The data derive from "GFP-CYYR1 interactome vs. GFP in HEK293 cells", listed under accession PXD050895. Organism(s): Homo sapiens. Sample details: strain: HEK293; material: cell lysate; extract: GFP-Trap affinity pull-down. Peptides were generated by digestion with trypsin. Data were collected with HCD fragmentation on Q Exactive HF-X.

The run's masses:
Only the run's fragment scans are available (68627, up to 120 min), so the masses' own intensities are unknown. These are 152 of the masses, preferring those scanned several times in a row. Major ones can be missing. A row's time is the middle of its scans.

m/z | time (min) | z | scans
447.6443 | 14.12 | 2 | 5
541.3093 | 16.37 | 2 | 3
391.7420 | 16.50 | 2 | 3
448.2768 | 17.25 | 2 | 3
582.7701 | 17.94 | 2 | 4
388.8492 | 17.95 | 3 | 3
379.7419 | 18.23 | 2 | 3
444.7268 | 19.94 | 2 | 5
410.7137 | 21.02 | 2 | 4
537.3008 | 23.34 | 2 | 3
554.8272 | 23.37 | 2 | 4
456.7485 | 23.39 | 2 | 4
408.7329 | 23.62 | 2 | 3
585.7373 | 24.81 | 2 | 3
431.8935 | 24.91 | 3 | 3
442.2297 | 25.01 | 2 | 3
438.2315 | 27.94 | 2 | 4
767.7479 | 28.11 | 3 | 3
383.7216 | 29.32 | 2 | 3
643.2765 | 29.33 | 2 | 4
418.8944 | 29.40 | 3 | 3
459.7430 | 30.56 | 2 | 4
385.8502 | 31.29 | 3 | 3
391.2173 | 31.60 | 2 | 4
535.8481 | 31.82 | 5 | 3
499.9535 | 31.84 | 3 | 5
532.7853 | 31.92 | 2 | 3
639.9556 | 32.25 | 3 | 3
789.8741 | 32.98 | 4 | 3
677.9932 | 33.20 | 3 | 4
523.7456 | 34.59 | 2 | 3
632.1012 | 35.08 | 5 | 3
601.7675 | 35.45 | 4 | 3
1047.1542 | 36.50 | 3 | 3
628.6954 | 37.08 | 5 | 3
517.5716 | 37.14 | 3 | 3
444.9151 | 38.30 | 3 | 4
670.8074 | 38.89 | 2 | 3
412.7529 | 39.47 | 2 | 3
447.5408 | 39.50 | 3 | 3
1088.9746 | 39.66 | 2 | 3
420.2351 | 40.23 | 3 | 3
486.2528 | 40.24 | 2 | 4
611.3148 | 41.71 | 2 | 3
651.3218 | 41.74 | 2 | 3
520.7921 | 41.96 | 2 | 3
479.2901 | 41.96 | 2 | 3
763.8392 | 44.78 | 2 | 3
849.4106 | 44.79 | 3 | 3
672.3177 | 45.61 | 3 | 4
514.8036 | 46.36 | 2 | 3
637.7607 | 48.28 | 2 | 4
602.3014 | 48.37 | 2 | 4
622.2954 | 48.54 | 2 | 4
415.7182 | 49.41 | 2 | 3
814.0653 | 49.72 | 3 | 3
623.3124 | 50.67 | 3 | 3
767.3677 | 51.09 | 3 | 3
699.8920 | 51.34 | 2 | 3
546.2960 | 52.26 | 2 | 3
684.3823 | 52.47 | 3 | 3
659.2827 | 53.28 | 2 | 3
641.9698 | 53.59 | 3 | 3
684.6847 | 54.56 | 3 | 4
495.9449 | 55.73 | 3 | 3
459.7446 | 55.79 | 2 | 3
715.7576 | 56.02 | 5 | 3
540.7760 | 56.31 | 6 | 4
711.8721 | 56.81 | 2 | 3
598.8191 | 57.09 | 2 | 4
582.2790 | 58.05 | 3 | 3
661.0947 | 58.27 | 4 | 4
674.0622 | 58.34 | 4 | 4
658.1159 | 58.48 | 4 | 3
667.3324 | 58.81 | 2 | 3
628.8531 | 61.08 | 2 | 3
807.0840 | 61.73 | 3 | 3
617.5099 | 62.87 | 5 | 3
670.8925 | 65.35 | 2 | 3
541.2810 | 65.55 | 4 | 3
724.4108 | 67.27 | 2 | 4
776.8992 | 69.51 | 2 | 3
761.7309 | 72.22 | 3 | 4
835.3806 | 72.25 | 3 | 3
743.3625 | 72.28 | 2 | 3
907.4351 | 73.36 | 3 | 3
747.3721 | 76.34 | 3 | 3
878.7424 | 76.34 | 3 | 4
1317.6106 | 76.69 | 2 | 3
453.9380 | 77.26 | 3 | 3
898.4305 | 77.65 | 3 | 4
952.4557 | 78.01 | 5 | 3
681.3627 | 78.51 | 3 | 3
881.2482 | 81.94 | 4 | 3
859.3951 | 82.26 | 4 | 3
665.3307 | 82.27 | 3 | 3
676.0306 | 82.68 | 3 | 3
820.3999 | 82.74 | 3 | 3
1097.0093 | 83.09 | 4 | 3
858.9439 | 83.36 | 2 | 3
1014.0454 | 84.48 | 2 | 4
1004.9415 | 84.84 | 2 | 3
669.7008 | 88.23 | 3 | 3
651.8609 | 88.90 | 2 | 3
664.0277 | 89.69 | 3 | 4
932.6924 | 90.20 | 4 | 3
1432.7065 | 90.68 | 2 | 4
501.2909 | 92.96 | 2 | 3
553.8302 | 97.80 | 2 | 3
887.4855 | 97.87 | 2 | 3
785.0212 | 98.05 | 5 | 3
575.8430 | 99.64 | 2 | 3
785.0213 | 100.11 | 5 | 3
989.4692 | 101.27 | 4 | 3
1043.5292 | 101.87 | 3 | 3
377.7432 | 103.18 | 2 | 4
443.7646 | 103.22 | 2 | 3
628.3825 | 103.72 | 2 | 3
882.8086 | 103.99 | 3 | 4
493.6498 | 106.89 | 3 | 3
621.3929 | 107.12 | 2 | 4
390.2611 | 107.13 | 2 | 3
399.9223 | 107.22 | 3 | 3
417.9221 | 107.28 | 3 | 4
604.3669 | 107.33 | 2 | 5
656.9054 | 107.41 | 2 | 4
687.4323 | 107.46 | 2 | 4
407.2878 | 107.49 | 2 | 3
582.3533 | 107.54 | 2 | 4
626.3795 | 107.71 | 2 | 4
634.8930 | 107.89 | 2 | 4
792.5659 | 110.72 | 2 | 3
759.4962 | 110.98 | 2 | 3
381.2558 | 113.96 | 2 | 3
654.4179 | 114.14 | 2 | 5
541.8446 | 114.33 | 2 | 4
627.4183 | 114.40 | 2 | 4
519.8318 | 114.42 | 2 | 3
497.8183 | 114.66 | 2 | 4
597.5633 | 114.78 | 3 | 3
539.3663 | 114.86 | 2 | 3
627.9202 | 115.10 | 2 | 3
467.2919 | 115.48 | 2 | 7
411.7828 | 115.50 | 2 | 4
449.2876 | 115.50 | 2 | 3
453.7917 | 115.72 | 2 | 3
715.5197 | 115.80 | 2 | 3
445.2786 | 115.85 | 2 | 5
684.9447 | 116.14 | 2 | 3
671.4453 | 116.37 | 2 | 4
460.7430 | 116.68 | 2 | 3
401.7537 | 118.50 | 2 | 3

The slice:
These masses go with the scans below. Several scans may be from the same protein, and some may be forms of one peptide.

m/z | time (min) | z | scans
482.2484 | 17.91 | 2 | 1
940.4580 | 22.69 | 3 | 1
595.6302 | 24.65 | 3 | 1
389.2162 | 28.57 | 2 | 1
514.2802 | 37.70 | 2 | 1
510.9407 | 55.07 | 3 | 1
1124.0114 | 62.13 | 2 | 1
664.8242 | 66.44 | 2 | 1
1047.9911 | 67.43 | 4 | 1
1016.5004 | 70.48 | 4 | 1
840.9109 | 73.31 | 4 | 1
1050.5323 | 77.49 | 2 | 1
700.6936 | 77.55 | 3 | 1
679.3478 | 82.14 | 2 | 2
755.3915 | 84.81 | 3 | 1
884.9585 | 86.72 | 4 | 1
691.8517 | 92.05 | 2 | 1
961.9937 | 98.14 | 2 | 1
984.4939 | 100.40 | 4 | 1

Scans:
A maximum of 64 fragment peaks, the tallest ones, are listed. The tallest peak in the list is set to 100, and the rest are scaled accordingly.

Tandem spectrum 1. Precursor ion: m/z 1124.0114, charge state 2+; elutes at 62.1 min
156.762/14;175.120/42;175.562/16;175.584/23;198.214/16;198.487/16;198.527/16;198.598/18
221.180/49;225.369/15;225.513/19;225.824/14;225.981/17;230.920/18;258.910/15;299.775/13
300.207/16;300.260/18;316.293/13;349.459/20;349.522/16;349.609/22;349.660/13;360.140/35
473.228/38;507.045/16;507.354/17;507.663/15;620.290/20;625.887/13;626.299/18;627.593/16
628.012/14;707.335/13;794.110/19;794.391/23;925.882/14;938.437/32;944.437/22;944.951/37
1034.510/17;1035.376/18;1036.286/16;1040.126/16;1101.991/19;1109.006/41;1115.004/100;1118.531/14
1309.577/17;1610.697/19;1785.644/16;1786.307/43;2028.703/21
Proposed sequence: [Acetyl]-STELFSSTREEGSSGSGPSFR
ID confidence: 0.90
Other possibilities: none
Source protein: M-phase inducer phosphatase 3 (CDC25C, P30307)
Assignments:
y1 175.120
b3 360.140
b4 473.228
b5 620.290
b6 707.335
y8 794.391
y10 938.437
y18++ 944.437
parent-H2O++ 1115.004
b11 1309.577
y16-NH3 1610.697

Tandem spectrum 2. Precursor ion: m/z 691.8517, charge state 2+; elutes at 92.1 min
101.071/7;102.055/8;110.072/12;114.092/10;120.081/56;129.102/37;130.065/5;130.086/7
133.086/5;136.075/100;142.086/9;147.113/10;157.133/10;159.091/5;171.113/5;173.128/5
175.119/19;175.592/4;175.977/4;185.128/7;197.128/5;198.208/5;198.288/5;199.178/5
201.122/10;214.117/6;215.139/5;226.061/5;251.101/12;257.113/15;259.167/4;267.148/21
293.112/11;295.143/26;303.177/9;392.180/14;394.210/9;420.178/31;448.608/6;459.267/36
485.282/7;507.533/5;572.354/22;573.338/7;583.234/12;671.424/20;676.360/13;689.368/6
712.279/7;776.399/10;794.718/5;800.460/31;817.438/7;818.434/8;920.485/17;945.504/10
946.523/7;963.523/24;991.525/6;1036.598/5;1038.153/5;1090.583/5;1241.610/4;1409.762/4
Proposed sequence: [Acetyl]-VDYYEVLGVQR
ID confidence: 0.99
Other possibilities: none
Source protein: DnaJ homolog subfamily B member 6 (DNAJB6, O75190)
Assignments:
Q immonium 101.071
E immonium 102.055
a1 114.092
Y immonium 136.075
b1 142.086
int. LG 171.113
y1 175.119
b2 257.113
int. YE 293.112
y2 303.177
a3 392.180
b3 420.178
y4 459.267
y5 572.354
b4 583.234
y6 671.424
b5 712.279
y7 800.460
y8-H2O 945.504
y8 963.523
y10 1241.610

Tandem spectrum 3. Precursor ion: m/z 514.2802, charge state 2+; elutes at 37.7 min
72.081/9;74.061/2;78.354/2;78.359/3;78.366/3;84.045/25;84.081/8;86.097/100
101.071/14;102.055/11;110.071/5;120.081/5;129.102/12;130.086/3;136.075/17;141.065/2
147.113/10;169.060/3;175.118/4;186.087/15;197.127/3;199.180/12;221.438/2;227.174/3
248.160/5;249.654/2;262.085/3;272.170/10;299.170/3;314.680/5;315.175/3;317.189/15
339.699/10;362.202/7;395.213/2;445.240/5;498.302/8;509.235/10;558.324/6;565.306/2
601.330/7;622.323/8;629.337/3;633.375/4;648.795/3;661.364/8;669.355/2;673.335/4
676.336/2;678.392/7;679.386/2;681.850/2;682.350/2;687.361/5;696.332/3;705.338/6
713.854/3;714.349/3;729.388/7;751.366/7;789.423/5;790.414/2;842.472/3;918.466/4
Proposed sequence: ANIQSLEPR
ID confidence: 0.99
Other possibilities: none
Source protein: NHS-like protein 1 (NHSL1, Q5SYE7)
Assignments:
E-H2O immonium 84.045
L/I immonium 86.097
Q immonium 101.071
E immonium 102.055
b2-NH3 169.060
y1 175.118
b2 186.087
y2 272.170
b3 299.170
y5 601.330
y6 729.388
y7 842.472

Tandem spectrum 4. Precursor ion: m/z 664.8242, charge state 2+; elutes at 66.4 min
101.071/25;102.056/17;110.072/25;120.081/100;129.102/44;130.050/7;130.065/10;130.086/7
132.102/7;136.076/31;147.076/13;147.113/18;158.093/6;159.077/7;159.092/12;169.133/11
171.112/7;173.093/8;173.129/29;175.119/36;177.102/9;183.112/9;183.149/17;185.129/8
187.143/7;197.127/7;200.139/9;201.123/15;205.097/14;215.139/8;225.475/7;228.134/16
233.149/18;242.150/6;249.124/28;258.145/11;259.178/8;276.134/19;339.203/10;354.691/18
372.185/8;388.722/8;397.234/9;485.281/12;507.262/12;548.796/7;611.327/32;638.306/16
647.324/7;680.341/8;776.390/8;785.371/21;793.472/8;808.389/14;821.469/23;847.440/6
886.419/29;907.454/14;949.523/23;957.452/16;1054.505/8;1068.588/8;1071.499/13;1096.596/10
Proposed sequence: SGLNATFMAFNR
ID confidence: 0.99
Other possibilities: none
Source protein: Ribosomal protein S6 kinase alpha-4 (RPS6KA4, O75676)
Assignments:
F immonium 120.081
y1-NH3 158.093
y1 175.119
b3 258.145
b4 372.185
y4 507.262
y5 638.306
y6 785.371
y7 886.419
y8 957.452
y9 1071.499

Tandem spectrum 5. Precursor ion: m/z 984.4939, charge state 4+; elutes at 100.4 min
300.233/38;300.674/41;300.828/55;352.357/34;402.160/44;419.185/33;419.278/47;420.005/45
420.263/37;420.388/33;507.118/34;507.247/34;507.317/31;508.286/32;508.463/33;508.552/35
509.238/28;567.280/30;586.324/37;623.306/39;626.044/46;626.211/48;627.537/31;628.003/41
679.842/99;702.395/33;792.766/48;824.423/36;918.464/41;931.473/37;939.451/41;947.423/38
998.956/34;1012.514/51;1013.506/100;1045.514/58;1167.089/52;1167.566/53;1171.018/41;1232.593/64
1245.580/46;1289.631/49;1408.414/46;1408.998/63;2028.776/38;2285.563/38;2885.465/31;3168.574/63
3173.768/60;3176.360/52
Proposed sequence: NFRNVDSNLANLIMNEIVDNGTAVKFDDIAGQDLAK
ID confidence: 0.60
Other possibilities: none of these, 0.40
Source protein: Spastin (SPAST, Q9UBP0), if the peptide is right
Assignments:
b11++ 623.306
b12++ 679.842
y18++ 939.451
b8 947.423
y10 1045.514
y22++ 1167.089
y23++ 1232.593
b11 1245.580

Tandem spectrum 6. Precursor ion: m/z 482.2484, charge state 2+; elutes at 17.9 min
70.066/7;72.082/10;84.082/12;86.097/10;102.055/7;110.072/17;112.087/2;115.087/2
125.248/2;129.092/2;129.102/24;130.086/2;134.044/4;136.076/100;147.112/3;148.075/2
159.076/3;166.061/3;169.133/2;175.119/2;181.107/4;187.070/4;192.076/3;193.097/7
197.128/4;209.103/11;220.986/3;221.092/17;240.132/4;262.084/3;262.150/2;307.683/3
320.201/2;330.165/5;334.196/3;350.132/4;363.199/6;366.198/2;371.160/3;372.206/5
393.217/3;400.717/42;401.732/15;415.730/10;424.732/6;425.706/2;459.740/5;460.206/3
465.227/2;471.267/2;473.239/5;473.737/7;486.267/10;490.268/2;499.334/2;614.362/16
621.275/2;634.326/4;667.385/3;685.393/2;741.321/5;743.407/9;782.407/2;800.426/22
Proposed sequence: YGEKRPVD
ID confidence: 0.99
Other possibilities: none
Source protein: Ubiquitin-conjugating enzyme E2 L3 (UBE2L3, P68036) (or a close relative)
Assignments:
P immonium 70.066
V immonium 72.082
K-NH3 immonium 84.082
E immonium 102.055
R-NH3 immonium 112.087
y1 134.044
Y immonium 136.076
int. GE-CO 159.076
int. PV-CO 169.133
int. GE 187.070
a2 193.097
int. PV 197.128
b2 221.092
y5++ 307.683
y3 330.165
b3 350.132
y6-H2O++ 363.199
b6++ 366.198
y6++ 372.206
y7++ 400.717
b7++ 415.730
int. GEKR 471.267
parent-H2O++ 473.239
parent-NH3++ 473.737
y4 486.267
y5 614.362
b5 634.326
y6 743.407
y7-H2O 782.407
y7 800.426

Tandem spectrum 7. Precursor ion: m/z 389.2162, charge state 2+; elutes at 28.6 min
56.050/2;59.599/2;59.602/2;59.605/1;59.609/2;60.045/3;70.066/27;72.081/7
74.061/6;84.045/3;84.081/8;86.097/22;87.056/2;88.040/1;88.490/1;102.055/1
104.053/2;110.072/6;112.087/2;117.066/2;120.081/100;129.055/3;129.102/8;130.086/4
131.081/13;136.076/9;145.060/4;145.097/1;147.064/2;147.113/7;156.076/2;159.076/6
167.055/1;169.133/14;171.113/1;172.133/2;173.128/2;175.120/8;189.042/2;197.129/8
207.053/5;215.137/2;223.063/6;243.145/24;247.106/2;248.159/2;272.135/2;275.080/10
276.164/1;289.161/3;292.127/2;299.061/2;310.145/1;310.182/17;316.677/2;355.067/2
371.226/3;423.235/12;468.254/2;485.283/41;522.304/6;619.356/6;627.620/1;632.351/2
Proposed sequence: SAPVFTR
ID confidence: 0.98
Other possibilities: none
Source protein: Malonate--CoA ligase ACSF3, mitochondrial (ACSF3, Q4G176)
Assignments:
a1 60.045
P immonium 70.066
V immonium 72.081
T immonium 74.061
R-NH3 immonium 112.087
F immonium 120.081
a2 131.081
b2 159.076
int. PV-CO 169.133
y1 175.120
int. PV 197.129
y2 276.164
y5++ 310.182
y3 423.235
y4 522.304
y5 619.356

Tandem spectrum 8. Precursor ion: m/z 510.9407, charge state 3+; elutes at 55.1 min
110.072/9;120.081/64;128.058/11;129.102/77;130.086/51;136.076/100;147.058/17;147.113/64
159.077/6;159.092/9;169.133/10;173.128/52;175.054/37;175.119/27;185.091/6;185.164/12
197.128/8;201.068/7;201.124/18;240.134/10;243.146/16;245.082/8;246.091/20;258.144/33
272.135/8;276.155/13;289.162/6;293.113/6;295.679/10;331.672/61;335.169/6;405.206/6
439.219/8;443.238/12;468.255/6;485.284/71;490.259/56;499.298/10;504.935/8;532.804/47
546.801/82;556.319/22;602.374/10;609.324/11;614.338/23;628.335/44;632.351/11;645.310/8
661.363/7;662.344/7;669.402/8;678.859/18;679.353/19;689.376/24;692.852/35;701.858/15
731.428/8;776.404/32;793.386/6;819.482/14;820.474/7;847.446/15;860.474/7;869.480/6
Proposed sequence: RRFSDFLGLYEK
ID confidence: 0.99
Other possibilities: none
Source protein: Sorting nexin-1 (SNX1, Q13596)
Assignments:
F immonium 120.081
y1-H2O 129.102
y1-NH3 130.086
Y immonium 136.076
y1 147.113
y2-H2O 258.144
y2 276.155
int. YE 293.113
b5++ 331.672
b6++ 405.206
y3 439.219
b8++ 490.259
parent-H2O+++ 504.935
b9++ 546.801
y5 609.324
b10++ 628.335
b5-NH3 645.310
b11++ 692.852
y7 869.480

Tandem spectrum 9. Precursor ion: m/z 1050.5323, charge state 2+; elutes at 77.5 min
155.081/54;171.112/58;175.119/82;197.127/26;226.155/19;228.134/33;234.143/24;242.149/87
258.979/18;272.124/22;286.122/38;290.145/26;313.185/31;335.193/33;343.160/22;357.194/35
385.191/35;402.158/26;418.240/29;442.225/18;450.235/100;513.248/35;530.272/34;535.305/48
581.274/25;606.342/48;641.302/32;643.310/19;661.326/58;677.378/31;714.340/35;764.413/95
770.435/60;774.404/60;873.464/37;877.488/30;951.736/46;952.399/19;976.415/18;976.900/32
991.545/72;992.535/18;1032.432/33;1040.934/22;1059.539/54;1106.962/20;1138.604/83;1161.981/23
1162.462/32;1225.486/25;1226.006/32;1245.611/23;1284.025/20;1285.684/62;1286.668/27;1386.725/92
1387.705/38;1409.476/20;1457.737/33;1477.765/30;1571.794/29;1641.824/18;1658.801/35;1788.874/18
Proposed sequence: AVAAESNATFFNISAASLTSK
ID confidence: 0.99
Other possibilities: none
Source protein: Spastin (SPAST, Q9UBP0)
Assignments:
b2 171.112
y2 234.143
b3 242.149
int. AAE 272.124
b4 313.185
y3 335.193
int. AESN 402.158
b5 442.225
y5 535.305
y6 606.342
b7 643.310
y7 677.378
b8 714.340
y8 764.413
y9 877.488
y10 991.545
y11 1138.604
y12 1285.684
y13 1386.725
y14 1457.737
y15 1571.794
y16-NH3 1641.824

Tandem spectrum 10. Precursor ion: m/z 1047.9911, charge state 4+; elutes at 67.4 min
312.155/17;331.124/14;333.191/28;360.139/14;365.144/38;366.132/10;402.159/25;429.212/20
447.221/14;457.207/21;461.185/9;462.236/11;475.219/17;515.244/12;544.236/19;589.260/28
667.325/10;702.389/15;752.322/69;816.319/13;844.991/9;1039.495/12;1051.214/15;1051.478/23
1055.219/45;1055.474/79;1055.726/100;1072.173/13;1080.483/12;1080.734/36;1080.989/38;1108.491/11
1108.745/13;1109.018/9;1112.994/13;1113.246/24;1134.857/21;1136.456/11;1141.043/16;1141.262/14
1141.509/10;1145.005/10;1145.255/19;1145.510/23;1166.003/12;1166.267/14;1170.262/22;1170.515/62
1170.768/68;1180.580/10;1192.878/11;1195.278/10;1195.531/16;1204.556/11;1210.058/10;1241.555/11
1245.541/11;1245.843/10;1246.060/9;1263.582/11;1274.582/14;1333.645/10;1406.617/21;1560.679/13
Proposed sequence: no peptide assigned

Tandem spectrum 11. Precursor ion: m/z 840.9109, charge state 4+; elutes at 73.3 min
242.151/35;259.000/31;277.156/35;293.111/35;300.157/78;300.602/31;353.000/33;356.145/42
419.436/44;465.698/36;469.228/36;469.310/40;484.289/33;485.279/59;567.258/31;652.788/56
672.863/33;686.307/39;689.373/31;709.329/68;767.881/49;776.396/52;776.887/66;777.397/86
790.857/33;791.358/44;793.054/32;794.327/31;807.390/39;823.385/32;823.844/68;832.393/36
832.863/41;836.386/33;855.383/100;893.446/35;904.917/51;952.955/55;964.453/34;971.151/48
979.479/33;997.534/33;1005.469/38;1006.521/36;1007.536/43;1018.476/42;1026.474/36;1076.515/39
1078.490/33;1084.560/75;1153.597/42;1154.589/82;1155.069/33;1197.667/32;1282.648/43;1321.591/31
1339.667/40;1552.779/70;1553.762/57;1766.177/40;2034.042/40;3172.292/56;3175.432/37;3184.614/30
Proposed sequence: KMGEDMHTIGFGIYEVPEELSGQTNIHLSK
ID confidence: 0.90
Other possibilities: none
Source protein: Calpain-2 catalytic subunit (CAPN2, P17655)
Assignments:
int. PEE 356.145
b8++ 465.698
int. PEEL 469.228
y4 484.289
b12++ 652.788
b13++ 709.329
y14-H2O++ 767.881
y14++ 776.887
b14++ 790.857
b14++ M+1 791.358
b15++ 855.383
b16++ 904.917
y9 997.534
b27+++ 1005.469
y10 1084.560
y11 1197.667
y14 1552.779

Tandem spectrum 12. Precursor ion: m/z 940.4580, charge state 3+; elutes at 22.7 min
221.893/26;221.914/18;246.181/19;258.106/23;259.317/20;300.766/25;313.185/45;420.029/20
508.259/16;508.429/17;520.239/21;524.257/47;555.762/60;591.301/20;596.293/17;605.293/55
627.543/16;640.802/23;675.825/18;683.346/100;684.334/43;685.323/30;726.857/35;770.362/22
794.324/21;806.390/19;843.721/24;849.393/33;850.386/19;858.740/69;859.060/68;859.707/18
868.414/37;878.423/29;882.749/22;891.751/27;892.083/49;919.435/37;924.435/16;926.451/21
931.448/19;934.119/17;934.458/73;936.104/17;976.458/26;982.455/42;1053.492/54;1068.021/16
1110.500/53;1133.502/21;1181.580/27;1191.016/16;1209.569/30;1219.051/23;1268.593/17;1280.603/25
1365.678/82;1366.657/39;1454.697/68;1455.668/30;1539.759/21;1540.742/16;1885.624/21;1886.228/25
Proposed sequence: GEAAAERPGEAAVASSPSKANGQENGHVK
ID confidence: 0.99
Other possibilities: none
Source protein: Myristoylated alanine-rich C-kinase substrate (MARCKS, P29966)
Assignments:
y2 246.181
b3 258.106
int. PSK 313.185
b11++ 520.239
b12++ 555.762
y11++ 591.301
b13-H2O++ 596.293
b13++ 605.293
b14++ 640.802
b15-NH3++ 675.825
y6 683.346
b15++ 684.334
b7 685.323
y14++ 726.857
y15++ 770.362
y8 868.414
b20++ 919.435
y19++ 926.451
parent-H2O+++ 934.458
b21++ 976.458
y9 982.455
y10 1053.492
y22++ 1068.021
b12 1110.500
y11 1181.580
b13 1209.569
b26++ 1219.051
b14 1280.603
y13 1365.678
b16 1454.697
y15 1539.759

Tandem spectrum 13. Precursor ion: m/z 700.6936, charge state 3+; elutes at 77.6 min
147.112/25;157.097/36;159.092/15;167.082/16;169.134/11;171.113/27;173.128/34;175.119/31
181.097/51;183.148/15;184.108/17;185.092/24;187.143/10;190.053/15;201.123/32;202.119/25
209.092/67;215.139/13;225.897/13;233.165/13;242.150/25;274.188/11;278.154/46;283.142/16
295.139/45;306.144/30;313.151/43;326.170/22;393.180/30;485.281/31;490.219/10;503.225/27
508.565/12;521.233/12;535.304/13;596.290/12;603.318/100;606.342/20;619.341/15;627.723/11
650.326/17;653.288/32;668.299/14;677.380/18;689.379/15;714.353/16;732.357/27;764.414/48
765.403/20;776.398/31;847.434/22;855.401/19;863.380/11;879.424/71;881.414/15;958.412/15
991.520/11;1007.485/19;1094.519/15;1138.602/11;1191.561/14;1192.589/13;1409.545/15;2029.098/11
The same neutral mass as scan 9, at another charge and at about the same time. The peaks in common include that scan's b2, b3, b8, y5, y6, y7, y8 and y11.
Proposed sequence: AVAAESNATFFNISAASLTSK
ID confidence: 0.90
Other possibilities: none
Source protein: Spastin (SPAST, Q9UBP0)
Assignments:
y1 147.112
y3-H2O++ 159.092
b2 171.113
b3 242.150
y5 535.304
y6 606.342
y7 677.380
b8 714.353
y8 764.414
y11 1138.602

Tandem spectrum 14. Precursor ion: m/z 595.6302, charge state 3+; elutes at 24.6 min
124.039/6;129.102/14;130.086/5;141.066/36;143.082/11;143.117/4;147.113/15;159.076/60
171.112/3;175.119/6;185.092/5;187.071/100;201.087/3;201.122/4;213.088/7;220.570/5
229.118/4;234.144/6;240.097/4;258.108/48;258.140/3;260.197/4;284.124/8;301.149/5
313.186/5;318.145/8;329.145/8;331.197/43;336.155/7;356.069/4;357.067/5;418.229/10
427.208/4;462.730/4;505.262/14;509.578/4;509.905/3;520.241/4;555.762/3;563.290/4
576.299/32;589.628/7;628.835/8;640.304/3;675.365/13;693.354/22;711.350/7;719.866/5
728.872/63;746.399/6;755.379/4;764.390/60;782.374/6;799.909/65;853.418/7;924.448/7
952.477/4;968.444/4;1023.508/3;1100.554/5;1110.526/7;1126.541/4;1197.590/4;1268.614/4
Compared with scan 12, this peptide measures about 1034.48 Da lighter. The peaks in common include scan 12's b3, b11++ and b12++. Shifted by that mass: that scan's y13 to 331.197 (y3 here).
Proposed sequence: GEAAAERPGEAAVASSPSK
ID confidence: 0.99
Other possibilities: none
Source protein: Myristoylated alanine-rich C-kinase substrate (MARCKS, P29966)
Assignments:
y1-H2O 129.102
y1-NH3 130.086
int. AA 143.082
int. AV-CO 143.117
y1 147.113
a2 159.076
int. AV 171.112
int. SP 185.092
b2 187.071
int. EA 201.087
y2 234.144
b3-H2O 240.097
b3 258.108
int. PGE 284.124
a4 301.149
y3-H2O 313.186
b4 329.145
y3 331.197
y4 418.229
y5 505.262
b11++ 520.241
b12++ 555.762
y6 576.299
parent-H2O+++ 589.628
y13++ 628.835
y7 675.365
y14++ 693.354
y15-H2O++ 719.866
y15++ 728.872
y8 746.399
y16-H2O++ 755.379
y16++ 764.390
b8 782.374
y17++ 799.909
b10 968.444
y12 1100.554
b12 1110.526

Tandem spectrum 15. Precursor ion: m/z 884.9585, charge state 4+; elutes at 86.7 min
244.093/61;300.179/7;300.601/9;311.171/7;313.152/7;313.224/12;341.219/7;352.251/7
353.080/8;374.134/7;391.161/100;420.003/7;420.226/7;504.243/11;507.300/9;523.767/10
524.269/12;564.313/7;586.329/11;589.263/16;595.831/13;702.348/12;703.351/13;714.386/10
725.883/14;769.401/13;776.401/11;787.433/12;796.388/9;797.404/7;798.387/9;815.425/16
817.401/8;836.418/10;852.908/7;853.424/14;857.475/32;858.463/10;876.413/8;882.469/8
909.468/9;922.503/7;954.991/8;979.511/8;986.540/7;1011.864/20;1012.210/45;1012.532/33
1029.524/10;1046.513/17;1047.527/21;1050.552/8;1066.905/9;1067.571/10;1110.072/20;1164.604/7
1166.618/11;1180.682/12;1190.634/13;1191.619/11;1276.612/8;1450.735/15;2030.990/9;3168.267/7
Proposed sequence: NEFIPTNFEILPLEKEATPYPALIKDTAM[Oxidation]SK
ID confidence: 0.90
Other possibilities: none
Source protein: Insulin-degrading enzyme (IDE, P14735)
Assignments:
b2 244.093
int. PTN 313.152
b3-NH3 374.134
b3 391.161
b4 504.243
int. PTNFE 589.263
y11++ 595.831
b6 702.348
y13++ 725.883
y14++ 776.401
y7 796.388
b7-H2O 798.387
y8 909.468
y26+++ 979.511
y27+++ 1011.864
y20++ 1110.072
y21++ 1166.618
y11 1190.634
y13 1450.735

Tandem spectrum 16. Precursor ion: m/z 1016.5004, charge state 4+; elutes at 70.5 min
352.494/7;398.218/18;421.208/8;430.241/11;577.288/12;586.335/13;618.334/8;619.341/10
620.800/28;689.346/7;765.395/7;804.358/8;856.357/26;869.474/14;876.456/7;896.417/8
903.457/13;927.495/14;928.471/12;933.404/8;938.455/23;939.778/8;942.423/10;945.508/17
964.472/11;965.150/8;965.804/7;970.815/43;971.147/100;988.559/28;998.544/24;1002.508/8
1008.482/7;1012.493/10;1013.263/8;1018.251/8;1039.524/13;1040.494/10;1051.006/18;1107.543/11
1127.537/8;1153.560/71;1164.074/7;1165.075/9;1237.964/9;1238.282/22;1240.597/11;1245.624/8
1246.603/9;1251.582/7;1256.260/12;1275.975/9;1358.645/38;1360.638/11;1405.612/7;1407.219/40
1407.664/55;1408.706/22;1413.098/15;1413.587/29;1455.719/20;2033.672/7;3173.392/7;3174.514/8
Proposed sequence: LALPGHAESYNPPPEYLLSEEERLAWEQQEPGERK
ID confidence: 0.90
Other possibilities: none
Source protein: Ribosome biogenesis protein BOP1 (BOP1, Q14137)
Assignments:
int. PPPE 421.208
b11++ 577.288
y5 586.335
b9 876.456
y23+++ 938.455
y24+++ 970.815
y24+++ M+1 971.147
b10 1039.524
y17++ 1051.006
y18++ 1107.543
b11 1153.560
y19++ 1164.074
y20++ 1245.624
y22++ 1358.645
y24++ 1455.719

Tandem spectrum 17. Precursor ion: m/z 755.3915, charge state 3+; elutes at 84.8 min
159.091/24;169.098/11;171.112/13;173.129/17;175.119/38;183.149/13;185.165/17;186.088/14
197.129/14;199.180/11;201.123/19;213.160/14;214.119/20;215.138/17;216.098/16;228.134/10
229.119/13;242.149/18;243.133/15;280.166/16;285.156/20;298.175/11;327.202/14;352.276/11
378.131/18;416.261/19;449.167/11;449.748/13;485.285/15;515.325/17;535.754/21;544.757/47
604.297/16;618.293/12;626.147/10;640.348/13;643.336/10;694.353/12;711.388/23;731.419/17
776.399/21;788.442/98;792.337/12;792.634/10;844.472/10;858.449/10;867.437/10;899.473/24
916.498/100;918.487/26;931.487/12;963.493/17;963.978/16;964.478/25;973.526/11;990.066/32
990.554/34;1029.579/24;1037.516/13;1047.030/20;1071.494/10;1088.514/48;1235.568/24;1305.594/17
Proposed sequence: QGRGQIAFDDFIQGCIVLQR
ID confidence: 0.99
Other possibilities: none
Source protein: Programmed cell death protein 6 (PDCD6, O75340)
Assignments:
y1 175.119
int. IV-CO 185.165
b2 186.088
int. IV 213.160
int. QI 242.149
int. FDD 378.131
y3 416.261
int. AFDD 449.167
y4 515.325
b10-H2O++ 535.754
b10++ 544.757
b11++ 618.293
b6 640.348
b7-NH3 694.353
b7 711.388
y6 731.419
y7 788.442
b8 858.449
y8-NH3 899.473
y8 916.498
y9 1029.579
b10-NH3 1071.494
b10 1088.514
b11 1235.568

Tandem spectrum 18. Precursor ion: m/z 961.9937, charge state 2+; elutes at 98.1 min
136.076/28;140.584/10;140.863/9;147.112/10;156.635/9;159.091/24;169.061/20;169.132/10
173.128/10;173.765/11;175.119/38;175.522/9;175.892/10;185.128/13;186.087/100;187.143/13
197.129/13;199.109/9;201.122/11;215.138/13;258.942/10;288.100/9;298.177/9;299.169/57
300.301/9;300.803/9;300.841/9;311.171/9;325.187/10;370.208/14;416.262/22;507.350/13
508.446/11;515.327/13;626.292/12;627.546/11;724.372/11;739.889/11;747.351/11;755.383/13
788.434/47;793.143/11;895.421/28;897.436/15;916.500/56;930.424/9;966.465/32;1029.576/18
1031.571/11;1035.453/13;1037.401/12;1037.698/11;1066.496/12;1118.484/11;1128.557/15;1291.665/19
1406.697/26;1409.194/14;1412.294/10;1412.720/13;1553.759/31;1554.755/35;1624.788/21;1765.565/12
Against scan 17, this peptide measures about 341.18 Da lighter. Shared peaks include scan 17's y1, y3, y4, y7, y8 and y9. Shifted by that mass: scan 17's b6 to 299.169 (b3 here), b7 to 370.208 (b4 here).
Proposed sequence: GQIAFDDFIQGCIVLQR
ID confidence: 0.99
Other possibilities: none
Source protein: Programmed cell death protein 6 (PDCD6, O75340)
Assignments:
b2-NH3 169.061
y1 175.119
int. IA 185.128
b2 186.087
b3 299.169
b4 370.208
y3 416.262
y4 515.327
y7 788.434
y8 916.500
y9 1029.576
y11 1291.665
y12 1406.697
y13 1553.759
y13 M+1 1554.755
y14 1624.788

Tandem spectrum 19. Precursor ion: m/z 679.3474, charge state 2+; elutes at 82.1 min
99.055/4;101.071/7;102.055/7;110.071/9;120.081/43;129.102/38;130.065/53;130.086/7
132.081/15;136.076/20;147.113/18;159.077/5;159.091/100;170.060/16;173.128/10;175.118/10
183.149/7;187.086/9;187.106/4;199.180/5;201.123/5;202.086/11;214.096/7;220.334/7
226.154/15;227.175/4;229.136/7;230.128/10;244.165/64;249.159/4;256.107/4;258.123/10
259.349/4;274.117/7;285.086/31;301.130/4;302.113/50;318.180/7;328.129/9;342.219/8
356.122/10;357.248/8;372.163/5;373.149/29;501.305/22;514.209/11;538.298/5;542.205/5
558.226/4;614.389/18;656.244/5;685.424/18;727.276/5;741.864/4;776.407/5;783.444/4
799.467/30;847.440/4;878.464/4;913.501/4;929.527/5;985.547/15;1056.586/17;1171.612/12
Proposed sequence: WDAWNALGSLPK
ID confidence: 0.99
Other possibilities: none
Source protein: Enoyl-CoA delta isomerase 2 (ECI2, O75521)
Assignments:
y1-H2O 129.102
y1-NH3 130.086
y1 147.113
W immonium 159.091
int. SL-CO 173.128
int. SL 201.123
y2-H2O 226.154
int. AW-CO 230.128
y2 244.165
int. AW 258.123
a2 274.117
int. WN 301.130
b2 302.113
y3 357.248
b3 373.149
y5 501.305
y6 614.389
b5-NH3 656.244
y7 685.424
b6-NH3 727.276
y8 799.467
y9 985.547
y10 1056.586
y11 1171.612

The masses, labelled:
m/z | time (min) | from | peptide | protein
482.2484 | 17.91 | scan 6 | YGEKRPVD | UBE2L3 (or a close relative)
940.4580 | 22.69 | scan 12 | GEAAAERPGEAAVASSPSKANGQENGHVK | MARCKS
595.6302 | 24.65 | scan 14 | GEAAAERPGEAAVASSPSK | MARCKS
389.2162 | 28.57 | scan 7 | SAPVFTR | ACSF3
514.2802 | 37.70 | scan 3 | ANIQSLEPR | NHSL1
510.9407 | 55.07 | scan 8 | RRFSDFLGLYEK | SNX1
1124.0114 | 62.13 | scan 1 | [Acetyl]-STELFSSTREEGSSGSGPSFR | CDC25C
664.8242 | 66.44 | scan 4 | SGLNATFMAFNR | RPS6KA4
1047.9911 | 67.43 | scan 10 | unknown | -
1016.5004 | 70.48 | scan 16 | LALPGHAESYNPPPEYLLSEEERLAWEQQEPGERK | BOP1
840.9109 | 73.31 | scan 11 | KMGEDMHTIGFGIYEVPEELSGQTNIHLSK | CAPN2
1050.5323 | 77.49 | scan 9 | AVAAESNATFFNISAASLTSK | SPAST
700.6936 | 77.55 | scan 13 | AVAAESNATFFNISAASLTSK | SPAST
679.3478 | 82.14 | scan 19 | WDAWNALGSLPK | ECI2
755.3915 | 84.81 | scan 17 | QGRGQIAFDDFIQGCIVLQR | PDCD6
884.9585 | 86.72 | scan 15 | NEFIPTNFEILPLEKEATPYPALIKDTAM[Oxidation]SK | IDE
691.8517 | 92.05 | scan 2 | [Acetyl]-VDYYEVLGVQR | DNAJB6
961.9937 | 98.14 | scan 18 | GQIAFDDFIQGCIVLQR | PDCD6
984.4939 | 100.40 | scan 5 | NFRNVDSNLANLIMNEIVDNGTAVKFDDIAGQDLAK (uncertain) | SPAST, if the peptide is right

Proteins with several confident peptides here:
- Scans 12 and 14: 2 peptides of Myristoylated alanine-rich C-kinase substrate (MARCKS, P29966). These scans cover residues 12-40 of its 332 residues.
- Scans 17 and 18: 2 peptides of Programmed cell death protein 6 (PDCD6, O75340). These scans cover residues 141-160 of its 191 residues.